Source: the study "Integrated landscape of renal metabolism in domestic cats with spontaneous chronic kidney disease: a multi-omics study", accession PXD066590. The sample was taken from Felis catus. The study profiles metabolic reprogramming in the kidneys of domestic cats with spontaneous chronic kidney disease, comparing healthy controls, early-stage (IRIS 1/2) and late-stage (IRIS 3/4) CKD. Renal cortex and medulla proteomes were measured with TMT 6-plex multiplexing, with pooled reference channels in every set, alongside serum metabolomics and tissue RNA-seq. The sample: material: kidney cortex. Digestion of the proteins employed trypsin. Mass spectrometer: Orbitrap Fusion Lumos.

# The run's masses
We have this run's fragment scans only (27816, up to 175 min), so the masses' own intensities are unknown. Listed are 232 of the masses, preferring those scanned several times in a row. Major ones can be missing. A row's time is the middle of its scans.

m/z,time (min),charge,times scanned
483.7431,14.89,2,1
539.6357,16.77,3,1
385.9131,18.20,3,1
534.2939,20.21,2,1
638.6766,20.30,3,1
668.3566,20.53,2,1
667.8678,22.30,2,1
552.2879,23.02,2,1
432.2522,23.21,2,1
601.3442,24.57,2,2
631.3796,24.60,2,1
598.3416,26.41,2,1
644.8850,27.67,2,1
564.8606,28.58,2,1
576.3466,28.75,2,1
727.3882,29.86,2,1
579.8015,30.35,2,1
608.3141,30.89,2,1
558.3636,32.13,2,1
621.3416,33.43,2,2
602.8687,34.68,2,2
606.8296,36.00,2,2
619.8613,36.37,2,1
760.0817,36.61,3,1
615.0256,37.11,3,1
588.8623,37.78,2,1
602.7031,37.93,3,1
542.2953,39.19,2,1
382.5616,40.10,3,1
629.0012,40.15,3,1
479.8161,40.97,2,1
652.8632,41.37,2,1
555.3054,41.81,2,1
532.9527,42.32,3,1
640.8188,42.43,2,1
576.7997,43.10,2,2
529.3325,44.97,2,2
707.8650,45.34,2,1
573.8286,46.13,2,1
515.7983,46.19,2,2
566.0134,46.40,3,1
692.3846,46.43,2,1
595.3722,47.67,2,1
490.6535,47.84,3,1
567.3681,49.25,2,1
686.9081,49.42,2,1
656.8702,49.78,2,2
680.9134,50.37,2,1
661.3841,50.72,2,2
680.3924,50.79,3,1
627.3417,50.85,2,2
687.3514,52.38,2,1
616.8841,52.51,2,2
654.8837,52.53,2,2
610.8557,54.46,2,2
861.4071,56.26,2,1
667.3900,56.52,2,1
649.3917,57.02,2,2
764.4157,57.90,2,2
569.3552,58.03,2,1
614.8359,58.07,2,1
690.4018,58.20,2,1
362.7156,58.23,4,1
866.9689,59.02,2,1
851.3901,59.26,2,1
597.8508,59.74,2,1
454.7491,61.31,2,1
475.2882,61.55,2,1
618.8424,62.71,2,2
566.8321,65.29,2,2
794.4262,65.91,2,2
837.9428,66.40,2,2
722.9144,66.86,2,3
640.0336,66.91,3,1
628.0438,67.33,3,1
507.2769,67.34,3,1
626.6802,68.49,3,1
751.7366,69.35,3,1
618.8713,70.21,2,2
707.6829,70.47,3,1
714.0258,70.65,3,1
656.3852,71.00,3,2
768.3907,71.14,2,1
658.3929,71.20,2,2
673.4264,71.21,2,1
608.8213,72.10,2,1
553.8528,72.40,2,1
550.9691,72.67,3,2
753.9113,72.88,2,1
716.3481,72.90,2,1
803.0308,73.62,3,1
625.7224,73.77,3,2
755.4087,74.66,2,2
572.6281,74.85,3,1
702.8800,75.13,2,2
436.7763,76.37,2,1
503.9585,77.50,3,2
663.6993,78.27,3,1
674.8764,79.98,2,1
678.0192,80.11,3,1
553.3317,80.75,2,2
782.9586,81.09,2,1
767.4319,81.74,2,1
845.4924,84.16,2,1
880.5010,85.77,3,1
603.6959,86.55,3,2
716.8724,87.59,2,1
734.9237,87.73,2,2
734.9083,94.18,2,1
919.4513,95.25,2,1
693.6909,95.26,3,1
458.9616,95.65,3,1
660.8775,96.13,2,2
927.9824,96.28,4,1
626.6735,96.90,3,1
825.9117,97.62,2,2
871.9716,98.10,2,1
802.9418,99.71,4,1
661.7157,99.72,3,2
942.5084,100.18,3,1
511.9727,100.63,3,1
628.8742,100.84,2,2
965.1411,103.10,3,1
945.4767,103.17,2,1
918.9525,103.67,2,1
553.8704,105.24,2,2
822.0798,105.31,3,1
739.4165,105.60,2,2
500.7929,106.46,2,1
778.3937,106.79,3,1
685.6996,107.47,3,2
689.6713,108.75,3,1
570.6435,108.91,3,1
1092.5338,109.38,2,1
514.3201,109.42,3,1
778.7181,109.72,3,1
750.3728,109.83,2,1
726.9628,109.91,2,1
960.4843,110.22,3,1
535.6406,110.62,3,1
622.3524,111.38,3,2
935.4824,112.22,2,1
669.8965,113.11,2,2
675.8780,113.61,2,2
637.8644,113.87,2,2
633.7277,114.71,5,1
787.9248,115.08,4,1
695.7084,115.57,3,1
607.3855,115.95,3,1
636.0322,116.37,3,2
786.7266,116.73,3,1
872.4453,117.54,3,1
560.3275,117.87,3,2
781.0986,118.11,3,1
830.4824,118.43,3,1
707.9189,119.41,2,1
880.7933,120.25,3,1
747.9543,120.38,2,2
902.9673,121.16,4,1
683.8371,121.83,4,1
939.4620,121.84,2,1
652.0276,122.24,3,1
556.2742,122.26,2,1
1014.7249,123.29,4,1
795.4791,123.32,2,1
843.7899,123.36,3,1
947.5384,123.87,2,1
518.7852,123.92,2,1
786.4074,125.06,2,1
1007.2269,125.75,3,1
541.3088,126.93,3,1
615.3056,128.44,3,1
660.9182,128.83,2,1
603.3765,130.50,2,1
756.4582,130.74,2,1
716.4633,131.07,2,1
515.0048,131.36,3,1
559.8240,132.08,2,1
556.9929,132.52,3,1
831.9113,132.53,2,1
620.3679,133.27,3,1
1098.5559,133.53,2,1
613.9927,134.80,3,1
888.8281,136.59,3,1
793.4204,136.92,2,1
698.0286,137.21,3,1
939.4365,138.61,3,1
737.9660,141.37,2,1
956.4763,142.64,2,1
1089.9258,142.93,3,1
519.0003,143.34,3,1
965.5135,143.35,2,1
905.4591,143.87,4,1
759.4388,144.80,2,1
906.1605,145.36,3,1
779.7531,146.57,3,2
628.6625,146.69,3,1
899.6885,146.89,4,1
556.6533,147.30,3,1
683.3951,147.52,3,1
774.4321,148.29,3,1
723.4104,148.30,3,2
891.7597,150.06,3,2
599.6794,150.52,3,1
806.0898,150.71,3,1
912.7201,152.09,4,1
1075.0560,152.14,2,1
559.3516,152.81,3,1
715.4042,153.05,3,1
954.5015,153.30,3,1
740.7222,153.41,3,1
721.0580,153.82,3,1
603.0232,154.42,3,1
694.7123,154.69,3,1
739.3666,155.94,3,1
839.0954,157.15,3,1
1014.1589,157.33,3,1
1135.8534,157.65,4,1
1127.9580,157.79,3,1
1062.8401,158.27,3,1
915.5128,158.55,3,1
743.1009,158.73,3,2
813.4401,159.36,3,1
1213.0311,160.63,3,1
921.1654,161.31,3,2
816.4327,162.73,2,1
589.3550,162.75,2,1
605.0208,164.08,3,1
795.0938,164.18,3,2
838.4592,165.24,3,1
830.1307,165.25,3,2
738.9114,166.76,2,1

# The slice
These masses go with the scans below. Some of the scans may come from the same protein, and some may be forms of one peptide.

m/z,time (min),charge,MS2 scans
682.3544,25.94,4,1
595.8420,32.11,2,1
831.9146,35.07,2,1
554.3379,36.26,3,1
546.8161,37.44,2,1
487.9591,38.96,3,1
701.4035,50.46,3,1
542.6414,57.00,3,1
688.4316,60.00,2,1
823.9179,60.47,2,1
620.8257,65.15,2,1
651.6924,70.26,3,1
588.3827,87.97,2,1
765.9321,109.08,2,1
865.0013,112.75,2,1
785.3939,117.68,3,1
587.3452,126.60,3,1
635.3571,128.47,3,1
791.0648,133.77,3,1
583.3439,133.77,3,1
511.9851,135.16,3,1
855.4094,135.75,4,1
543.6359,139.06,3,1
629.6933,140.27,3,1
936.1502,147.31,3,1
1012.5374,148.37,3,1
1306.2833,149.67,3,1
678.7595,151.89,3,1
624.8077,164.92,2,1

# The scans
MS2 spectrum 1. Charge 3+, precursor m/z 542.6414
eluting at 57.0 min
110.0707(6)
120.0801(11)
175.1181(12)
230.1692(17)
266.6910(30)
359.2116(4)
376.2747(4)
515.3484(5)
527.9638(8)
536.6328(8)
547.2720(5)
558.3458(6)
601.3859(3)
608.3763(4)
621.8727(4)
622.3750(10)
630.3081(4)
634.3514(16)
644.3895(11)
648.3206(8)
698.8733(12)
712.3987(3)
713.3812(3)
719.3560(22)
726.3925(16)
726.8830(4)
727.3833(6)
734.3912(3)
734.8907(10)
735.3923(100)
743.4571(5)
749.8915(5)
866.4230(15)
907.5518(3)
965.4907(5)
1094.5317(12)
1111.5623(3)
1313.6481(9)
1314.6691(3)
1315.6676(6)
Labelled peaks: 175.1181: y1; 266.6910: y2^2+; 907.5518: y5; 634.3514: y9^2+; 359.2116: b1; 547.2720: b3; 648.3206: b4; 719.3560: b5; 866.4230: b6; 965.4907: b7; 1094.5317: b8; 726.3925: b9^2+; 515.3484: y2-17; 644.3895: y3-17; 743.4571: y4-17; 630.3081: b4-18; 536.6328: p-18^3+; 120.0801: immonium F; 230.1692: tag ion
Call: (+229.16)-EGMTAFVEK(+229.16)R - 0.99
From: Enoyl-CoA hydratase, mitochondrial (A0ABI7X9J1)

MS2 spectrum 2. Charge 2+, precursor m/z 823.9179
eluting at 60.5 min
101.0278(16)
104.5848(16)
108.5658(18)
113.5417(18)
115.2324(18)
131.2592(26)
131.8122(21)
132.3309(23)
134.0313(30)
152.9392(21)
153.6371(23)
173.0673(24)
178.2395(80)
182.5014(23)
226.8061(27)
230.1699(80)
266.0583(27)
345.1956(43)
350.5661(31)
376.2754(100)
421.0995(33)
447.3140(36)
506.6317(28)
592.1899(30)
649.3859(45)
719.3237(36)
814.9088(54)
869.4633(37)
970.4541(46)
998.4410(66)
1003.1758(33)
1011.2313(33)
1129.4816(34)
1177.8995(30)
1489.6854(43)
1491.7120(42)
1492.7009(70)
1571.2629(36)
Labelled peaks: 376.2754: y1; 447.3140: y2; 649.3859: y4; 869.4633: y6; 345.1956: b1; 998.4410: b7; 1129.4816: b8; 814.9088: p-18^2+; 230.1699: tag ion
Call: (+229.16)-DNSTMGYMAAK(+229.16) - 0.99
From: Heat shock protein 90 alpha family class A member 1 (HSP90AA1, A0ABI7XXT9)

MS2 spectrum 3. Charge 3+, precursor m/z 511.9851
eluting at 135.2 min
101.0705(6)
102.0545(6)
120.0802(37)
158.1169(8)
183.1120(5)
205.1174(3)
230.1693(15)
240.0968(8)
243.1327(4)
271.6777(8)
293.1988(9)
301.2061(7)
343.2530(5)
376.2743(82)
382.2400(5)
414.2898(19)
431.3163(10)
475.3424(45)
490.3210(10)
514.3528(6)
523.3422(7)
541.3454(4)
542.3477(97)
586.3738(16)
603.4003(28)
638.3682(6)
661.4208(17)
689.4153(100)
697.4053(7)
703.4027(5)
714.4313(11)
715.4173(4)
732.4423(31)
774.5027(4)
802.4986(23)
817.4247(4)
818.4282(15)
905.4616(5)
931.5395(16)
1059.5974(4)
Labelled peaks: 376.2743: y1; 475.3424: y2; 603.4003: y3; 732.4423: y4; 301.2061: b1; 414.2898: b2; 542.3477: b3; 689.4153: b4; 802.4986: b5; 931.5395: b6; 1059.5974: b7; 586.3738: y3-17; 714.4313: y4-18; 715.4173: y4-17; 514.3528: a3; 661.4208: a4; 774.5027: a5; 243.1327: int. LE; 101.0705: immonium Q; 102.0545: immonium E; 120.0802: immonium F; 230.1693: tag ion
Call: (+229.16)-ALQFLEQVK(+229.16) - 0.99
From: Chaperonin containing TCP1 subunit 6A (CCT6A, A0ABI7XM07)

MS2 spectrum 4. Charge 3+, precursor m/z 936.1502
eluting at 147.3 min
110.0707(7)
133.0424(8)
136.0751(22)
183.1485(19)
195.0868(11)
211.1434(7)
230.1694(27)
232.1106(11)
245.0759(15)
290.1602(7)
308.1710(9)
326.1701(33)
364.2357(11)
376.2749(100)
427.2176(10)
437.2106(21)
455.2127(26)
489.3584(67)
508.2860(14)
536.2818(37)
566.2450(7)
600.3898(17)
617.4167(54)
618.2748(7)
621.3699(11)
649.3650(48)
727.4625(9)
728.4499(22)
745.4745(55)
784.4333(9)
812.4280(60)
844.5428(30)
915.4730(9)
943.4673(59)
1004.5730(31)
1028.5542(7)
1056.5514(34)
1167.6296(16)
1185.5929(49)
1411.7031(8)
Labelled peaks: 376.2749: y1; 489.3584: y2; 617.4167: y3; 745.4745: y4; 844.5428: y5; 1004.5730: y6; 1167.6296: y7; 1411.7031: y9; 195.0868: b2; 308.1710: b3; 437.2106: b4; 536.2818: b5; 649.3650: b6; 812.4280: b7; 943.4673: b8; 1056.5514: b9; 1185.5929: b10; 600.3898: y3-17; 727.4625: y4-18; 728.4499: y4-17; 290.1602: b3-18; 508.2860: a5; 621.3699: a6; 784.4333: a7; 915.4730: a8; 1028.5542: a9; 183.1485: int. PI-28; 211.1434: int. PI; 245.0759: int. DE; 326.1701: int. PID; 455.2127: int. EPID; 618.2748: int. PIDEY; 110.0707: immonium H; 133.0424: immonium C(cam); 136.0751: immonium Y; 230.1694: tag ion
Call: HGLEVIYMIEPIDEYC(+57.02)VQQLK(+229.16) - 0.99
From: Heat shock protein 90 alpha family class A member 1 (HSP90AA1, A0ABI7XXT9)

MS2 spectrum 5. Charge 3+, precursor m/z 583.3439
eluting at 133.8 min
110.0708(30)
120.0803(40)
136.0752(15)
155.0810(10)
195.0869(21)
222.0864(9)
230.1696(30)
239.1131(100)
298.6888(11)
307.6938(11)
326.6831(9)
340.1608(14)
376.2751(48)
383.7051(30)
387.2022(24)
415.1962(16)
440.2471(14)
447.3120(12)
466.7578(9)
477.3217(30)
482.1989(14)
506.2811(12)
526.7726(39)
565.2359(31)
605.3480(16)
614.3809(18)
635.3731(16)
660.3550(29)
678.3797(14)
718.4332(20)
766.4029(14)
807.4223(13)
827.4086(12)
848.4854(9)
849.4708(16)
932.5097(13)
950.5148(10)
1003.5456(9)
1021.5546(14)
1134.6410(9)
Labelled peaks: 376.2751: y1; 477.3217: y2; 614.3809: y3; 307.6938: y3^2+; 605.3480: b3; 718.4332: b4; 849.4708: b5; 950.5148: b6; 1021.5546: b7; 1134.6410: b8; 298.6888: y3-18^2+; 932.5097: b6-18; 1003.5456: b7-18; 110.0708: immonium H; 120.0803: immonium F; 230.1696: tag ion
Call: (+229.16)-VFELMTALHTK(+229.16) - 0.99
From: Proteasome activator complex subunit 1 (PSME1, A0ABI7ZZE2)

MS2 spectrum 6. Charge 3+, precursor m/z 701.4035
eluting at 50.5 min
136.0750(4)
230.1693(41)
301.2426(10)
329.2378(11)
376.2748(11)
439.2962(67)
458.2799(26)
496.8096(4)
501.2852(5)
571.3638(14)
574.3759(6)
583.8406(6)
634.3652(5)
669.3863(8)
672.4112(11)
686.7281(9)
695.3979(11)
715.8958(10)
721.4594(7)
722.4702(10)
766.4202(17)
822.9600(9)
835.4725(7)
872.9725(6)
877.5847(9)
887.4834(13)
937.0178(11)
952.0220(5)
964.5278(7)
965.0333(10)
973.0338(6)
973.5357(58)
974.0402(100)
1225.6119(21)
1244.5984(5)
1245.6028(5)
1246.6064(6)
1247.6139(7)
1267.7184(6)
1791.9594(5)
Labelled peaks: 376.2748: y1; 877.5847: y4; 439.2962: y4^2+; 496.8096: y5^2+; 583.8406: y7^2+; 1267.7184: y8; 634.3652: y8^2+; 715.8958: y9^2+; 766.4202: y10^2+; 822.9600: y11^2+; 887.4834: y12^2+; 329.2378: b1; 458.2799: b2; 571.3638: b3; 672.4112: b4; 835.4725: b5; 1225.6119: b9; 301.2426: a1; 695.3979: p-18^3+; 136.0750: immonium Y; 230.1693: tag ion
Call: (+229.16)-VEITYTSSDGSK(+229.16)K(+229.16) - 0.99
From: Isocitrate dehydrogenase [NADP] (IDH1, A0ABI7YFB6)

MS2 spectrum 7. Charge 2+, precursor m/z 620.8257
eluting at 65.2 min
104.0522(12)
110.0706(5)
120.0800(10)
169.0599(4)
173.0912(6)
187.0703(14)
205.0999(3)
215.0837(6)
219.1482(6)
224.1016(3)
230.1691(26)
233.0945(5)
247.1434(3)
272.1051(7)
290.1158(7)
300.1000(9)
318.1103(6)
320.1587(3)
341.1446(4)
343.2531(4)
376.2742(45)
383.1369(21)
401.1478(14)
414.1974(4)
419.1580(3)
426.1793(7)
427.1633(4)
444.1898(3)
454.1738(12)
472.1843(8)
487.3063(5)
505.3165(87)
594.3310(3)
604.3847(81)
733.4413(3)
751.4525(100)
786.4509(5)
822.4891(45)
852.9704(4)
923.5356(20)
Labelled peaks: 376.2742: y1; 505.3165: y2; 604.3847: y3; 751.4525: y4; 822.4891: y5; 923.5356: y6; 187.0703: b2; 318.1103: b3; 419.1580: b4; 487.3063: y2-18; 733.4413: y4-18; 169.0599: b2-18; 300.1000: b3-18; 401.1478: b4-18; 472.1843: b5-18; 290.1158: a3; 173.0912: int. TA; 205.0999: int. MT-28; 215.0837: int. MT-18; 219.1482: int. FV-28; 233.0945: int. MT; 247.1434: int. FV; 320.1587: int. TAF; 104.0522: immonium M; 120.0800: immonium F; 230.1691: tag ion
Call: EGMTAFVEK(+229.16) - 0.99
From: Enoyl-CoA hydratase, mitochondrial (A0ABI7X9J1)

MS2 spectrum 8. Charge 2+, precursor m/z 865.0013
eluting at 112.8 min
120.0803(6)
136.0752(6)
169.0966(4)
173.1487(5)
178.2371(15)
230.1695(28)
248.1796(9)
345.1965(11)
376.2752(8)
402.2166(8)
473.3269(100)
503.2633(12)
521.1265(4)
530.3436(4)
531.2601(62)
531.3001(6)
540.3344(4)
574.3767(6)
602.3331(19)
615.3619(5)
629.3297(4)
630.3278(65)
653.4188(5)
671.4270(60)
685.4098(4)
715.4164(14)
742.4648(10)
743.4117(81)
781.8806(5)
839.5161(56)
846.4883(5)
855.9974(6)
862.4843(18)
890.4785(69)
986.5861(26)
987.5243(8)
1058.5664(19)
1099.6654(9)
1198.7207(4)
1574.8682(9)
Labelled peaks: 376.2752: y1; 473.3269: y2; 574.3767: y3; 671.4270: y4; 742.4648: y5; 839.5161: y6; 986.5861: y7; 1099.6654: y8; 345.1965: b1; 402.2166: b2; 531.2601: b3; 630.3278: b4; 743.4117: b5; 890.4785: b6; 987.5243: b7; 1058.5664: b8; 653.4188: y4-18; 503.2633: a3; 602.3331: a4; 715.4164: a5; 862.4843: a6; 855.9974: p-18^2+; 169.0966: int. PA; 120.0803: immonium F; 230.1695: tag ion
Call: (+229.16)-DGEVIFPAPTPK(+229.16) - 0.99
From: proton-translocating NAD(P)(+) transhydrogenase (NNT, A0ABI7ZK95)

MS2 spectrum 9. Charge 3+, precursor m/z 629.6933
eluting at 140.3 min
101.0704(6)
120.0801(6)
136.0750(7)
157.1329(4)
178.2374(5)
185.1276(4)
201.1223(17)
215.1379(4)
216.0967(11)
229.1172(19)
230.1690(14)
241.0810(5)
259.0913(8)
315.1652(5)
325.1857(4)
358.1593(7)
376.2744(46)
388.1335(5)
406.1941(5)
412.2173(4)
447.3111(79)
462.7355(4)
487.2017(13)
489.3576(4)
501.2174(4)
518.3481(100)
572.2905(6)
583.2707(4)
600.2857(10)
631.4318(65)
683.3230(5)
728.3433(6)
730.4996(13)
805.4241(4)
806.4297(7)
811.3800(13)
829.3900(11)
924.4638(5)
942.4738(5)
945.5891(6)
Labelled peaks: 376.2744: y1; 447.3111: y2; 518.3481: y3; 631.4318: y4; 730.4996: y5; 945.5891: y7; 229.1172: b2; 358.1593: b3; 487.2017: b4; 600.2857: b5; 728.3433: b6; 829.3900: b7; 942.4738: b8; 811.3800: b7-18; 924.4638: b8-18; 201.1223: a2; 572.2905: a5; 157.1329: int. LA-28; 185.1276: int. LA; 215.1379: int. TL; 216.0967: int. SQ; 241.0810: int. EE-18; 259.0913: int. EE; 315.1652: int. SQV; 388.1335: int. EEE; 501.2174: int. EEEI; 101.0704: immonium Q; 230.1690: tag ion
Call: VEEEIQTLSQVLAAK(+229.16) - 0.99
From: Tumor protein D52 (TPD52, A0ABI7W8N9)

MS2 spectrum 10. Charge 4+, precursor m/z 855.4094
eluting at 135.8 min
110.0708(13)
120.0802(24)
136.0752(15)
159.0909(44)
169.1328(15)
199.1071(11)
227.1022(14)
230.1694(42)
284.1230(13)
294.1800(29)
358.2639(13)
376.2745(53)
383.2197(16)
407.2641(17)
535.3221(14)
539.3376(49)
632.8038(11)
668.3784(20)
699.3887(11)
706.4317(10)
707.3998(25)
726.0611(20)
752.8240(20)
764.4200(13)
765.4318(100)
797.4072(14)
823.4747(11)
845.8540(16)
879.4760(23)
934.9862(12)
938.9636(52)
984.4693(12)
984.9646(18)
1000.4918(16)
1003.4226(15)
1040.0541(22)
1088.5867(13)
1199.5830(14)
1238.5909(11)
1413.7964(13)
Labelled peaks: 376.2745: y1; 539.3376: y2; 668.3784: y3; 765.4318: y4; 383.2197: y4^2+; 879.4760: y5; 1413.7964: y10; 707.3998: y10^2+; 358.2639: b1; 699.3887: b4; 1000.4918: b6; 752.8240: b10^2+; 845.8540: b12^2+; 1003.4226: b14^2+; 199.1071: int. PE-28; 227.1022: int. PE; 294.1800: int. PPV; 407.2641: int. PPVI; 535.3221: int. PPVIQ; 136.0752: immonium Y; 159.0909: immonium W; 230.1694: tag ion
Call: (+229.16)-KPEDWDEEMDGEWEPPVIQNPEYK(+229.16) - 0.65; or K(+229.16)PEDWDEEMDGEWEPPVIQNPEYK(+229.16) - 0.20
From: Calreticulin (CALR, A0ABI8ARZ6)

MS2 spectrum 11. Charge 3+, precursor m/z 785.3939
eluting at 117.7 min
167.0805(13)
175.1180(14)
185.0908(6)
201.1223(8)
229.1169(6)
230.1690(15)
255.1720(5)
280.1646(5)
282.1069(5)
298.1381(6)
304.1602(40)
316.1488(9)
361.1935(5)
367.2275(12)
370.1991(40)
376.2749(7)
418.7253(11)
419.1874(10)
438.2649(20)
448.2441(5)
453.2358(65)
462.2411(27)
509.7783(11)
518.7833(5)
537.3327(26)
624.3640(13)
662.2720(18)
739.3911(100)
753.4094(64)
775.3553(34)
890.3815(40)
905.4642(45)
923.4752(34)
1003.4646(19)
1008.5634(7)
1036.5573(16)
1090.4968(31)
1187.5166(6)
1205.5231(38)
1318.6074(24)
Labelled peaks: 175.1180: y1; 304.1602: y2; 419.1874: y3; 662.2720: y5; 775.3553: y6; 890.3815: y7; 1003.4646: y8; 1090.4968: y9; 1205.5231: y10; 1318.6074: y11; 367.2275: b1; 438.2649: b2; 537.3327: b3; 624.3640: b4; 739.3911: b5; 370.1991: b5^2+; 418.7253: b6^2+; 923.4752: b7; 462.2411: b7^2+; 1036.5573: b8; 518.7833: b8^2+; 1187.5166: y10-18; 361.1935: b5-18^2+; 905.4642: b7-18; 453.2358: b7-18^2+; 509.7783: b8-18^2+; 1008.5634: a8; 167.0805: int. PS-18; 185.0908: int. PS; 201.1223: int. SI; 229.1169: int. LD; 298.1381: int. LDS-18; 316.1488: int. LDS; 230.1690: tag ion
Call: (+229.16)-HAVSDPSILDSLDLNEDER - 0.99
From: Eukaryotic translation initiation factor 2 subunit 1 (EIF2S1, A0ABI8AB23)

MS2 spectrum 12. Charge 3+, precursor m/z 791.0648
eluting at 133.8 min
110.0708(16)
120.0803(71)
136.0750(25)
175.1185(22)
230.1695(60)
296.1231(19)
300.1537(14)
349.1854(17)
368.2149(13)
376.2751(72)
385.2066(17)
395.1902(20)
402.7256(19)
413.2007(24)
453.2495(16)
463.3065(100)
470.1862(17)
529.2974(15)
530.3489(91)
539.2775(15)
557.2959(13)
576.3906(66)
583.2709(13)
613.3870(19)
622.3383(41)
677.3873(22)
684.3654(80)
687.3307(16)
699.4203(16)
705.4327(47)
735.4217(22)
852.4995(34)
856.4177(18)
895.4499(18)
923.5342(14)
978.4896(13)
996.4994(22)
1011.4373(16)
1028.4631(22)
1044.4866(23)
Labelled peaks: 175.1185: y1; 684.3654: y6; 856.4177: y8; 1044.4866: y10; 622.3383: b4; 735.4217: b5; 895.4499: b6; 996.4994: b7; 978.4896: b7-18; 413.2007: int. SEPV; 120.0803: immonium F; 136.0750: immonium Y; 230.1695: tag ion
Call: (+229.16)-SAYALC(+57.02)TFALSTGDPSEPVR - 0.90
From: Inosine triphosphate pyrophosphatase (ITPA, A0ABI8AJF4)

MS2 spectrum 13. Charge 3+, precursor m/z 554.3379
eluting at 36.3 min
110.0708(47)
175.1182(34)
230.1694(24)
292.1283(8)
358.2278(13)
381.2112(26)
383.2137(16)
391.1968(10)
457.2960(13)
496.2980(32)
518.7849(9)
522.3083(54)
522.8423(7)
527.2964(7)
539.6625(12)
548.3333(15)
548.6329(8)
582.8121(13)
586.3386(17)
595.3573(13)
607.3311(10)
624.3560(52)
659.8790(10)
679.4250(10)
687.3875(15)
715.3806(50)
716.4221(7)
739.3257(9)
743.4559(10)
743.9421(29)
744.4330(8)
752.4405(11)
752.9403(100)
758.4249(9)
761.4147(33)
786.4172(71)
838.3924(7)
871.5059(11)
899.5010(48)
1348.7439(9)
Labelled peaks: 175.1182: y1; 595.3573: y8^2+; 659.8790: y9^2+; 687.3875: b4; 679.4250: b8^2+; 743.9421: b9^2+; 743.4559: y4-17; 548.3333: p-18^3+; 230.1694: tag ion
Call: (+229.16)-LEQSTIVK(+229.16)ER - 0.99
From: peptidylprolyl isomerase (FKBP4, A0ABI7Z705)

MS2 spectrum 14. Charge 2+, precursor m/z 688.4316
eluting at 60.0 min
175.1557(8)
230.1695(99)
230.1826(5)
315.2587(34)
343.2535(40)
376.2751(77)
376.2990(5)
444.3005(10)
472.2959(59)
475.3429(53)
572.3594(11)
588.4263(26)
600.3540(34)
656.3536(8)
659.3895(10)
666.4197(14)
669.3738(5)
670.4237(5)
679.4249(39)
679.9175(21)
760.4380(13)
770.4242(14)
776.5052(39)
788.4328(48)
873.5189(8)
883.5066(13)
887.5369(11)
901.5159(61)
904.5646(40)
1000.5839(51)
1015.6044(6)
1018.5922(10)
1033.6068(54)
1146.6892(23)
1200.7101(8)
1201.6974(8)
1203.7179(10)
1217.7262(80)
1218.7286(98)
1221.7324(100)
Labelled peaks: 376.2751: y1; 475.3429: y2; 588.4263: y3; 776.5052: y5; 904.5646: y6; 1033.6068: y7; 343.2535: b1; 472.2959: b2; 600.3540: b3; 788.4328: b5; 901.5159: b6; 1000.5839: b7; 887.5369: y6-17; 1015.6044: y7-18; 669.3738: b4-18; 770.4242: b5-18; 883.5066: b6-18; 315.2587: a1; 444.3005: a2; 572.3594: a3; 760.4380: a5; 873.5189: a6; 679.4249: p-18^2+; 679.9175: p-17^2+; 230.1695: tag ion
Call: (+229.16)-LEQSTIVK(+229.16) - 0.99
From: peptidylprolyl isomerase (FKBP4, A0ABI7Z705)

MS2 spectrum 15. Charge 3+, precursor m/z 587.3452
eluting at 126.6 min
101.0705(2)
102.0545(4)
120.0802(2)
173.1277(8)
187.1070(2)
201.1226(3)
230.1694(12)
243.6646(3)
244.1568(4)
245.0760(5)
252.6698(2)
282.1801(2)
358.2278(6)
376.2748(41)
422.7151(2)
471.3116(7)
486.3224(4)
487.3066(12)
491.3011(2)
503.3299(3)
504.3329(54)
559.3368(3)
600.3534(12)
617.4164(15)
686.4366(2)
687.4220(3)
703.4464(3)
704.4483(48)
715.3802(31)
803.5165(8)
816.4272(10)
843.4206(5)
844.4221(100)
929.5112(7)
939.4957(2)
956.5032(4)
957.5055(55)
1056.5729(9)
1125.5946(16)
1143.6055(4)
Labelled peaks: 376.2748: y1; 504.3329: y2; 252.6698: y2^2+; 617.4164: y3; 704.4483: y4; 803.5165: y5; 358.2278: b1; 471.3116: b2; 600.3534: b3; 715.3802: b4; 844.4221: b5; 957.5055: b6; 1056.5729: b7; 1143.6055: b8; 486.3224: y2-18; 487.3066: y2-17; 244.1568: y2-17^2+; 686.4366: y4-18; 687.4220: y4-17; 939.4957: b6-18; 1125.5946: b8-18; 816.4272: a5; 929.5112: a6; 173.1277: int. SL-28; 187.1070: int. VS; 201.1226: int. SL; 245.0760: int. ED; 101.0705: immonium Q; 102.0545: immonium E; 230.1694: tag ion
Call: (+229.16)-QLEDELVSLQK(+229.16) - 0.99
From: Tropomyosin 1 (TPM1, A0ABI7YUZ8)

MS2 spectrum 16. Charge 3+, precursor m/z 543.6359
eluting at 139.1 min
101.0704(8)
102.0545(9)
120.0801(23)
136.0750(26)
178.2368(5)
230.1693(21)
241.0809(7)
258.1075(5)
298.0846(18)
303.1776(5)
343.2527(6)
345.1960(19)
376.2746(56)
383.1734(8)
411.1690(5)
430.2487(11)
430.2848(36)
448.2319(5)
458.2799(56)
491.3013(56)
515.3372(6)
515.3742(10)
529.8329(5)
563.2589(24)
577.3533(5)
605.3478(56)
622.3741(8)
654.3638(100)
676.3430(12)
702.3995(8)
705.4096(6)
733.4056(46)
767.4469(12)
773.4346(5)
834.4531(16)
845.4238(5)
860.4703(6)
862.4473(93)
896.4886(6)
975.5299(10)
Labelled peaks: 376.2746: y1; 491.3013: y2; 654.3638: y3; 767.4469: y4; 896.4886: y5; 345.1960: b1; 458.2799: b2; 605.3478: b3; 733.4056: b4; 862.4473: b5; 975.5299: b6; 845.4238: b5-17; 430.2848: a2; 577.3533: a3; 705.4096: a4; 834.4531: a5; 258.1075: int. QE; 101.0704: immonium Q; 102.0545: immonium E; 120.0801: immonium F; 136.0750: immonium Y; 230.1693: tag ion
Call: (+229.16)-DIFQEIYDK(+229.16) - 0.99
From: Isocitrate dehydrogenase [NADP] (IDH1, A0ABI7YFB6)

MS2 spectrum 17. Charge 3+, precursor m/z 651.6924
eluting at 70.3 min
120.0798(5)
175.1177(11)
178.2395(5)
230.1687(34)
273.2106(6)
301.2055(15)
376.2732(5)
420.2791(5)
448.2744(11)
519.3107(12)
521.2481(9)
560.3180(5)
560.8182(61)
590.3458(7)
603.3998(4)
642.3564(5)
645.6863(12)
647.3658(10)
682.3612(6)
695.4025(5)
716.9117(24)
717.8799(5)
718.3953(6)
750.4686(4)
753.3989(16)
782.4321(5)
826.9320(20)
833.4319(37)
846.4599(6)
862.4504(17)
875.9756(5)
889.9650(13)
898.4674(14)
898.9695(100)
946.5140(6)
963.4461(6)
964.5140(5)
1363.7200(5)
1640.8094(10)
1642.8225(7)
Labelled peaks: 175.1177: y1; 521.2481: y4; 560.8182: y7^2+; 1363.7200: y10; 682.3612: y10^2+; 717.8799: y11^2+; 753.3989: y12^2+; 826.9320: y13^2+; 301.2055: b1; 448.2744: b2; 519.3107: b3; 590.3458: b4; 647.3658: b5; 833.4319: b7; 946.5140: b8; 716.9117: b10^2+; 782.4321: b11^2+; 846.4599: b12^2+; 273.2106: a1; 420.2791: a2; 645.6863: p-18^3+; 120.0798: immonium F; 230.1687: tag ion
Call: (+229.16)-AFAAGADIK(+229.16)EMQSR - 0.99
From: Enoyl-CoA hydratase, mitochondrial (A0ABI7X9J1)

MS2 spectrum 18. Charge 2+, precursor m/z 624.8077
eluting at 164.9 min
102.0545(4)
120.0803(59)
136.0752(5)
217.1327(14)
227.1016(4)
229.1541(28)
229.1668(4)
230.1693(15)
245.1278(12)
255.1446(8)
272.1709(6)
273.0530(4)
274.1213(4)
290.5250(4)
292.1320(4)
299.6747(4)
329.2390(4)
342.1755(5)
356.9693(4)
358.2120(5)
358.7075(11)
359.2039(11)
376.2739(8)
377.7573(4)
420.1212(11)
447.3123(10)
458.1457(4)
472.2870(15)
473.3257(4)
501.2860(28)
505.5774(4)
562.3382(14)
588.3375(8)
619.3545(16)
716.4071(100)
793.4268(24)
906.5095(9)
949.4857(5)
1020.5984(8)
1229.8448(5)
Labelled peaks: none made
Call: unassigned

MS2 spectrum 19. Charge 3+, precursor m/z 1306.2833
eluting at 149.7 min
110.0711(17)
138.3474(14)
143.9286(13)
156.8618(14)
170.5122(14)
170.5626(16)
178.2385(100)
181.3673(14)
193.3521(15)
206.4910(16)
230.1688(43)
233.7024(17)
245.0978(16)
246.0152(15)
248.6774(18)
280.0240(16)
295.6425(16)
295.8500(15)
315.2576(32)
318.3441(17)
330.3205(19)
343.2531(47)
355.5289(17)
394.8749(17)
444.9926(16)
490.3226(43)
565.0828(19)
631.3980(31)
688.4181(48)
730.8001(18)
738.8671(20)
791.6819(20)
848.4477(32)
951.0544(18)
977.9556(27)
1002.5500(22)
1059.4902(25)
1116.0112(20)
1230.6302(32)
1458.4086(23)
Labelled peaks: 631.3980: y4; 688.4181: y5; 848.4477: y6; 1230.6302: y10; 343.2531: b1; 490.3226: b2; 315.2576: a1; 110.0711: immonium H; 230.1688: tag ion
Call: (+229.16)-LFPEGLDQTDMHGDSEYNIM(+15.99)FGPDIC(+57.02)GPGTK(+229.16) via the M+1 peak - 0.35; or (+229.16)-LFPEGLDQTDM(+15.99)HGDSEYNIMFGPDIC(+57.02)GPGTK(+229.16) via the M+1 peak - 0.25
From: Calreticulin (CALR, A0ABI8ARZ6), if the peptide is right

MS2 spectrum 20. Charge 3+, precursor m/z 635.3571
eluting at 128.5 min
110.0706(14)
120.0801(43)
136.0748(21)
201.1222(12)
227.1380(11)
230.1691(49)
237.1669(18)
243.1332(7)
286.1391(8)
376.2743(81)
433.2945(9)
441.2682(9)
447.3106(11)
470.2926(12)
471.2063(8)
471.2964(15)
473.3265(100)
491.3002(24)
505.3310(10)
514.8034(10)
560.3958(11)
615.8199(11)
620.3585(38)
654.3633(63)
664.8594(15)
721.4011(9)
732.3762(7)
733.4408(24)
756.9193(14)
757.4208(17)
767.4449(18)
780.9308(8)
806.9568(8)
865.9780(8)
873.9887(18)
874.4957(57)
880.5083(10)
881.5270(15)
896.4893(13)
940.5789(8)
Against scan 16, the neutral mass is about 275.16 Da heavier. The peaks in common include scan 16's y1, y2, y3, y4 and y5. Shifted by that mass: that scan's b1 to 620.3585 (b3 here), b2 to 733.4408 (b4 here), b3 to 880.5083 (b5 here).
Labelled peaks: 376.2743: y1; 491.3002: y2; 654.3633: y3; 767.4449: y4; 896.4893: y5; 505.3310: b2; 620.3585: b3; 733.4408: b4; 880.5083: b5; 243.1332: int. EI; 120.0801: immonium F; 136.0748: immonium Y; 230.1691: tag ion
Call: FK(+229.16)DIFQEIYDK(+229.16) - 0.99
From: Isocitrate dehydrogenase [NADP] (IDH1, A0ABI7YFB6)

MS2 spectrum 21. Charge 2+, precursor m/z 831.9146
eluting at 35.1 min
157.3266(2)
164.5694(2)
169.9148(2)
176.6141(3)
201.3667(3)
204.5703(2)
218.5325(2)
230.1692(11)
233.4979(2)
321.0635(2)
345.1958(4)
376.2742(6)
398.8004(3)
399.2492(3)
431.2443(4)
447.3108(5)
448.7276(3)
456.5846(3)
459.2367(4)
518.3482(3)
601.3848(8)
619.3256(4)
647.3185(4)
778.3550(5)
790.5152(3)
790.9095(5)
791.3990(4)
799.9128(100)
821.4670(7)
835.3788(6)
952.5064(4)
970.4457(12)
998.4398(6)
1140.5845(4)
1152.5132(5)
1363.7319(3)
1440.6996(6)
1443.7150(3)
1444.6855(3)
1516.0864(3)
Relative to scan 2, the neutral mass is about 15.99 Da heavier. Shared peaks include that scan's b1, b7, y1 and y2.
Labelled peaks: 376.2742: y1; 447.3108: y2; 518.3482: y3; 345.1958: b1; 459.2367: b2; 647.3185: b4; 778.3550: b5; 835.3788: b6; 998.4398: b7; 601.3848: y4-64; 821.4670: y6-64; 952.5064: y7-64; 1140.5845: y9-64; 1152.5132: b9-64; 431.2443: a2; 619.3256: a4; 970.4457: a7; 799.9128: p-64^2+; 230.1692: tag ion
Call: (+229.16)-DNSTMGYM(+15.99)AAK(+229.16) - 0.99
From: Heat shock protein 90 alpha family class A member 1 (HSP90AA1, A0ABI7XXT9)

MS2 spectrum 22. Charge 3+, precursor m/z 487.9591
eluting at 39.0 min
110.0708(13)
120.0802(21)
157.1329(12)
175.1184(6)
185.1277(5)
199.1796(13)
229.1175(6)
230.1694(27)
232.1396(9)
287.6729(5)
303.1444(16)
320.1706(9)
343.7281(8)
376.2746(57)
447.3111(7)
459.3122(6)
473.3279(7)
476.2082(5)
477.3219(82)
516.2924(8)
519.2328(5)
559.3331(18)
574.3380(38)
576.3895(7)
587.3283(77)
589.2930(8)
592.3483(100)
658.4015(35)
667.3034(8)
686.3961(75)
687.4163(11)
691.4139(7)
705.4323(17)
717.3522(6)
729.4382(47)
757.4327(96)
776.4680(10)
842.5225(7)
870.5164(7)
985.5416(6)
Labelled peaks: 376.2746: y1; 477.3219: y2; 592.3483: y3; 705.4323: y4; 776.4680: y5; 320.1706: b2; 516.2924: b4; 587.3283: b5; 686.3961: b6; 757.4327: b7; 870.5164: b8; 985.5416: b9; 459.3122: y2-18; 574.3380: y3-18; 287.6729: y3-18^2+; 687.4163: y4-18; 303.1444: b2-17; 559.3331: a5; 658.4015: a6; 729.4382: a7; 842.5225: a8; 157.1329: int. AL-28; 185.1277: int. AL; 229.1175: int. LD; 230.1694: tag ion
Call: YRPVAVALDTK(+229.16) - 0.99
From: Pyruvate kinase PKM (PKM, P11979)

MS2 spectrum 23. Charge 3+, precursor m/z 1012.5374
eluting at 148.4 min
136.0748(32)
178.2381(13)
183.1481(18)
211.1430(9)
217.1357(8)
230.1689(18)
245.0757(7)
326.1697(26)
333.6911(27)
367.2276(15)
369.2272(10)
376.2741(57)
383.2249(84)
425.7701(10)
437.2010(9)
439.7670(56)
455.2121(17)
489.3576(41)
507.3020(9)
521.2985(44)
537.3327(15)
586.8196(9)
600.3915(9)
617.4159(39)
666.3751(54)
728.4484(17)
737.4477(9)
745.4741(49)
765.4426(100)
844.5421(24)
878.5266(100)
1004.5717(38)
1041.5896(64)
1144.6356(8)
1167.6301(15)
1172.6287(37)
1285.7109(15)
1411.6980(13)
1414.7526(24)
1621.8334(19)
Against scan 4, this peptide measures about 229.16 Da heavier. The peaks in common include scan 4's y1, y2, y3, y4, y5, y6, y7 and y9. Moved by the same mass: scan 4's b3 to 537.3327, b4 to 666.3751, b5 to 765.4426, b6 to 878.5266, b7 to 1041.5896.
Labelled peaks: 376.2741: y1; 489.3576: y2; 617.4159: y3; 745.4741: y4; 844.5421: y5; 1004.5717: y6; 1167.6301: y7; 1411.6980: y9; 1621.8334: y11; 367.2276: b1; 537.3327: b3; 666.3751: b4; 333.6911: b4^2+; 765.4426: b5; 383.2249: b5^2+; 878.5266: b6; 439.7670: b6^2+; 1041.5896: b7; 521.2985: b7^2+; 1172.6287: b8; 586.8196: b8^2+; 1285.7109: b9; 1414.7526: b10; 600.3915: y3-17; 728.4484: y4-17; 737.4477: a5; 1144.6356: a8; 183.1481: int. PI-28; 211.1430: int. PI; 245.0757: int. DE; 326.1697: int. PID; 455.2121: int. EPID; 136.0748: immonium Y; 230.1689: tag ion
Call: (+229.16)-HGLEVIYMIEPIDEYC(+57.02)VQQLK(+229.16) - 0.99
From: Heat shock protein 90 alpha family class A member 1 (HSP90AA1, A0ABI7XXT9)

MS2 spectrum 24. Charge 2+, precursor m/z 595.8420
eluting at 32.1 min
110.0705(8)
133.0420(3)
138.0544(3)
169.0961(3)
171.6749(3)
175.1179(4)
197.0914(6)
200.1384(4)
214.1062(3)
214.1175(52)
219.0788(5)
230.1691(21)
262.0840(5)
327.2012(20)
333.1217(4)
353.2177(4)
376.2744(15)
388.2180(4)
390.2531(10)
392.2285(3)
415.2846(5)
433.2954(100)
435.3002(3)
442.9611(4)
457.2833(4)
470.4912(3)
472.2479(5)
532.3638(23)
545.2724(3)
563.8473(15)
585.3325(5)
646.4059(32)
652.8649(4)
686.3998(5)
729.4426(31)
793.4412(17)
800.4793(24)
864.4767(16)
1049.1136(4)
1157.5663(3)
Labelled peaks: 376.2744: y1; 433.2954: y2; 532.3638: y3; 646.4059: y4; 793.4412: y5; 864.4767: y6; 214.1175: b2; 327.2012: b3; 545.2724: b5; 415.2846: y2-18; 729.4426: y5-64; 800.4793: y6-64; 197.0914: b2-17; 219.0788: int. AM(+15.99); 262.0840: int. M(+15.99)N; 333.1217: int. AM(+15.99)N; 230.1691: tag ion
Call: VNLAM(+15.99)NVGK(+229.16) - 0.99
From: Pyruvate kinase PKM (PKM, P11979)

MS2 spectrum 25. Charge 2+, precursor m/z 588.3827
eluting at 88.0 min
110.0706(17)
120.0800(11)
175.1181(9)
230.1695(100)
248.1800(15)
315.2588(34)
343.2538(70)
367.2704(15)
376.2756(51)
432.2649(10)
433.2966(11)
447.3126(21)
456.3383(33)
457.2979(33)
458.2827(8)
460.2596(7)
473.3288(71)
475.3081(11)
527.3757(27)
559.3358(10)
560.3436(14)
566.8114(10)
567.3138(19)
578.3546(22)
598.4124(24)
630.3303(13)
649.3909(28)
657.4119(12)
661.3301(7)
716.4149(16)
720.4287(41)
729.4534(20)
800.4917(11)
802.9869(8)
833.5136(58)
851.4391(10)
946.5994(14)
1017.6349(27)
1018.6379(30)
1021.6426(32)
Labelled peaks: 376.2756: y1; 447.3126: y2; 578.3546: y3; 649.3909: y4; 720.4287: y5; 833.5136: y6; 343.2538: b1; 456.3383: b2; 527.3757: b3; 598.4124: b4; 729.4534: b5; 800.4917: b6; 560.3436: y3-18; 315.2588: a1; 230.1695: tag ion
Call: (+229.16)-IIAAMAK(+229.16) - 0.99
From: Enoyl-CoA hydratase, mitochondrial (A0ABI7X9J1)

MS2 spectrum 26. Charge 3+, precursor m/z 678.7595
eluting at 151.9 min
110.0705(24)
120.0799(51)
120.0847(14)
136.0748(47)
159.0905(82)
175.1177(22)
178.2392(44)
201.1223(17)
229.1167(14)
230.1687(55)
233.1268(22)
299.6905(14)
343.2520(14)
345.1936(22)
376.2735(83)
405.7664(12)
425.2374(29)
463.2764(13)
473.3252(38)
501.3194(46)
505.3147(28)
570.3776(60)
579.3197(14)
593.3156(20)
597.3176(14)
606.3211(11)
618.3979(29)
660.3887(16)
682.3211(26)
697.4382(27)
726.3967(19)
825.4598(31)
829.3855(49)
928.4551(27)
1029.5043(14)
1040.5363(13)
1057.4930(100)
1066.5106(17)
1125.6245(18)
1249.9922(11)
Labelled peaks: 376.2735: y1; 473.3252: y2; 570.3776: y3; 501.3194: b3; 697.4382: b5; 1125.6245: b9; 425.2374: int. PVLD; 230.1687: tag ion
Call: (+229.16)-TAVPVLDAELLIPPK(+229.16) - 0.90
From: Elongator complex protein 1 (ELP1, A0ABI7WIS0)

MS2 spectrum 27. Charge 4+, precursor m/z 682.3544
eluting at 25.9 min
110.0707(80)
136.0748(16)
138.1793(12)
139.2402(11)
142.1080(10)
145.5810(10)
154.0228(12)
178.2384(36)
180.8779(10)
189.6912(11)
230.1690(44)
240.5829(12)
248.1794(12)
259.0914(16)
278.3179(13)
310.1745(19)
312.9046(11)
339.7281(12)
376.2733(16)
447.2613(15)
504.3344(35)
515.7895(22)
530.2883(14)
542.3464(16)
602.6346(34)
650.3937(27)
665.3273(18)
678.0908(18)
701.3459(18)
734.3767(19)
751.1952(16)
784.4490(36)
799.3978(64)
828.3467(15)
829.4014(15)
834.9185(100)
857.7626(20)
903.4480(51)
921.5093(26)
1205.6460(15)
Labelled peaks: 376.2733: y1; 504.3344: y2; 734.3767: y4; 799.3978: y9^2+; 834.9185: y10^2+; 903.4480: y11^2+; 602.6346: y11^3+; 542.3464: b4; 784.4490: b7; 921.5093: b8; 1205.6460: y6-17; 678.0908: p-17^4+; 110.0707: immonium H; 230.1690: tag ion
Call: (+229.16)-AAVAAGNHHADMEMK(+229.16)DDQK(+229.16) - 0.90
From: peptidylprolyl isomerase (FKBP4, A0ABI7Z705)

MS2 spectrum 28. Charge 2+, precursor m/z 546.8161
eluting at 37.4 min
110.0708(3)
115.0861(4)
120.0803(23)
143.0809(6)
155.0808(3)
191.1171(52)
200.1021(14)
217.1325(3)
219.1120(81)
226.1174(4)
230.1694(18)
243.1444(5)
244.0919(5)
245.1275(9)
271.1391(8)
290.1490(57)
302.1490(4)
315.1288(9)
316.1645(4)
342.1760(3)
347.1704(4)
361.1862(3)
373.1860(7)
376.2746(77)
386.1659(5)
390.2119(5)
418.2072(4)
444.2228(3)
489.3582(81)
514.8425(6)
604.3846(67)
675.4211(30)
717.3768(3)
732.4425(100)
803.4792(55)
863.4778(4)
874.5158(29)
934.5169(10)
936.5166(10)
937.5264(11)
Labelled peaks: 376.2746: y1; 489.3582: y2; 604.3846: y3; 675.4211: y4; 732.4425: y5; 803.4792: y6; 874.5158: y7; 219.1120: b2; 290.1490: b3; 361.1862: b4; 418.2072: b5; 191.1171: a2; 390.2119: a5; 115.0861: int. AA-28; 143.0809: int. AA; 200.1021: int. AAG; 244.0919: int. GAD; 271.1391: int. AAGA; 315.1288: int. AGAD; 347.1704: int. FAAG; 120.0803: immonium F; 230.1694: tag ion
Call: AFAAGADIK(+229.16) - 0.99
From: Enoyl-CoA hydratase, mitochondrial (A0ABI7X9J1)

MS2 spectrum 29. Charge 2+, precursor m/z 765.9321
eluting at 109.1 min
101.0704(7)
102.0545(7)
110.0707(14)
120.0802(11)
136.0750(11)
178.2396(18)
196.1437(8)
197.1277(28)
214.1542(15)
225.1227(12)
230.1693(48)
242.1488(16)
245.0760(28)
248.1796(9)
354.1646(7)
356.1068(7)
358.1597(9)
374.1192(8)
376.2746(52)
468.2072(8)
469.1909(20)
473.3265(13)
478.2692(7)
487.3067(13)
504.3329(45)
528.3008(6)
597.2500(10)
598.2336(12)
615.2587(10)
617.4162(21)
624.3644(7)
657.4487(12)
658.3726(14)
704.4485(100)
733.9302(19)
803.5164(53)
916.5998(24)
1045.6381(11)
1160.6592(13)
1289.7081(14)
Relative to scan 15, this peptide measures about 229.16 Da lighter. The peaks in common include scan 15's y1, y2, y3, y4 and y5. Shifted by that mass: scan 15's b2 to 242.1488, b5 to 615.2587.
Labelled peaks: 376.2746: y1; 504.3329: y2; 617.4162: y3; 704.4485: y4; 803.5164: y5; 916.5998: y6; 1045.6381: y7; 1160.6592: y8; 1289.7081: y9; 242.1488: b2; 615.2587: b5; 487.3067: y2-17; 225.1227: b2-17; 354.1646: b3-17; 468.2072: b4-18; 469.1909: b4-17; 597.2500: b5-18; 598.2336: b5-17; 101.0704: a1; 214.1542: a2; 245.0760: int. ED; 356.1068: int. EDE-18; 358.1597: int. LED; 374.1192: int. EDE; 102.0545: immonium E; 230.1693: tag ion
Call: QLEDELVSLQK(+229.16) - 0.99
From: Tropomyosin 1 (TPM1, A0ABI7YUZ8)

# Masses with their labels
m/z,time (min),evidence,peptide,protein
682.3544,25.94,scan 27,(+229.16)-AAVAAGNHHADMEMK(+229.16)DDQK(+229.16),FKBP4
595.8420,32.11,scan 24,VNLAM(+15.99)NVGK(+229.16),PKM
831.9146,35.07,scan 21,(+229.16)-DNSTMGYM(+15.99)AAK(+229.16),HSP90AA1
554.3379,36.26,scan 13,(+229.16)-LEQSTIVK(+229.16)ER,FKBP4
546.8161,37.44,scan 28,AFAAGADIK(+229.16),"Enoyl-CoA hydratase, mitochondrial (A0ABI7X9J1)"
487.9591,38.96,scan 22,YRPVAVALDTK(+229.16),PKM
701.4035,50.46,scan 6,(+229.16)-VEITYTSSDGSK(+229.16)K(+229.16),IDH1
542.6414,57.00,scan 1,(+229.16)-EGMTAFVEK(+229.16)R,"Enoyl-CoA hydratase, mitochondrial (A0ABI7X9J1)"
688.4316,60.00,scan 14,(+229.16)-LEQSTIVK(+229.16),FKBP4
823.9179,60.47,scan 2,(+229.16)-DNSTMGYMAAK(+229.16),HSP90AA1
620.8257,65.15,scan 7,EGMTAFVEK(+229.16),"Enoyl-CoA hydratase, mitochondrial (A0ABI7X9J1)"
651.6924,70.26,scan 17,(+229.16)-AFAAGADIK(+229.16)EMQSR,"Enoyl-CoA hydratase, mitochondrial (A0ABI7X9J1)"
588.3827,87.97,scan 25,(+229.16)-IIAAMAK(+229.16),"Enoyl-CoA hydratase, mitochondrial (A0ABI7X9J1)"
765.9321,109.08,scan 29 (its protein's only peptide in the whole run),QLEDELVSLQK(+229.16),TPM1 (rests on one peptide)
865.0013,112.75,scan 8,(+229.16)-DGEVIFPAPTPK(+229.16),NNT
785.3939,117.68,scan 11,(+229.16)-HAVSDPSILDSLDLNEDER,EIF2S1
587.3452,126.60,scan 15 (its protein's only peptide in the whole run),(+229.16)-QLEDELVSLQK(+229.16),TPM1 (rests on one peptide)
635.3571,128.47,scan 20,FK(+229.16)DIFQEIYDK(+229.16),IDH1
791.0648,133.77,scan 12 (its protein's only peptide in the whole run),(+229.16)-SAYALC(+57.02)TFALSTGDPSEPVR,ITPA (rests on one peptide)
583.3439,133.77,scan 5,(+229.16)-VFELMTALHTK(+229.16),PSME1
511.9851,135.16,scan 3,(+229.16)-ALQFLEQVK(+229.16),CCT6A
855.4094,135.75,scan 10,(+229.16)-KPEDWDEEMDGEWEPPVIQNPEYK(+229.16) (site uncertain),CALR
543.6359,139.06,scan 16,(+229.16)-DIFQEIYDK(+229.16),IDH1
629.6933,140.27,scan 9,VEEEIQTLSQVLAAK(+229.16),TPD52
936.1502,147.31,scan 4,HGLEVIYMIEPIDEYC(+57.02)VQQLK(+229.16),HSP90AA1
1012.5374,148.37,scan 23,(+229.16)-HGLEVIYMIEPIDEYC(+57.02)VQQLK(+229.16),HSP90AA1
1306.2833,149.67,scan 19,(+229.16)-LFPEGLDQTDMHGDSEYNIM(+15.99)FGPDIC(+57.02)GPGTK(+229.16) via the M+1 peak (only a guess),"CALR, if the peptide is right"
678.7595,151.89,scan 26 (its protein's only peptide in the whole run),(+229.16)-TAVPVLDAELLIPPK(+229.16),ELP1 (rests on one peptide)
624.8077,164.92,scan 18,not assigned,-

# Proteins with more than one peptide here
- Scans 1, 7, 17, 25 and 28: 5 peptides of Enoyl-CoA hydratase, mitochondrial (A0ABI7X9J1). These scans cover residues 317-330, 459-465 and 498-507 of its 514 residues.
- Scans 2, 4, 21 and 23: 2 peptides of Heat shock protein 90 alpha family class A member 1 (HSP90AA1, A0ABI7XXT9). These scans cover residues 570-590 and 677-687 of its 788 residues.
- Scans 6, 16 and 20: 3 peptides of Isocitrate dehydrogenase [NADP] (IDH1, A0ABI7YFB6). These scans cover residues 152-164 and 223-233 of its 425 residues.
- Scans 13, 14 and 27: 3 peptides of peptidylprolyl isomerase (FKBP4, A0ABI7Z705). These scans cover residues 267-276 and 427-445 of its 464 residues.
- Scans 22 and 24: 2 peptides of Pyruvate kinase PKM (PKM, P11979). These scans cover residues 105-115 and 490-498 of its 531 residues.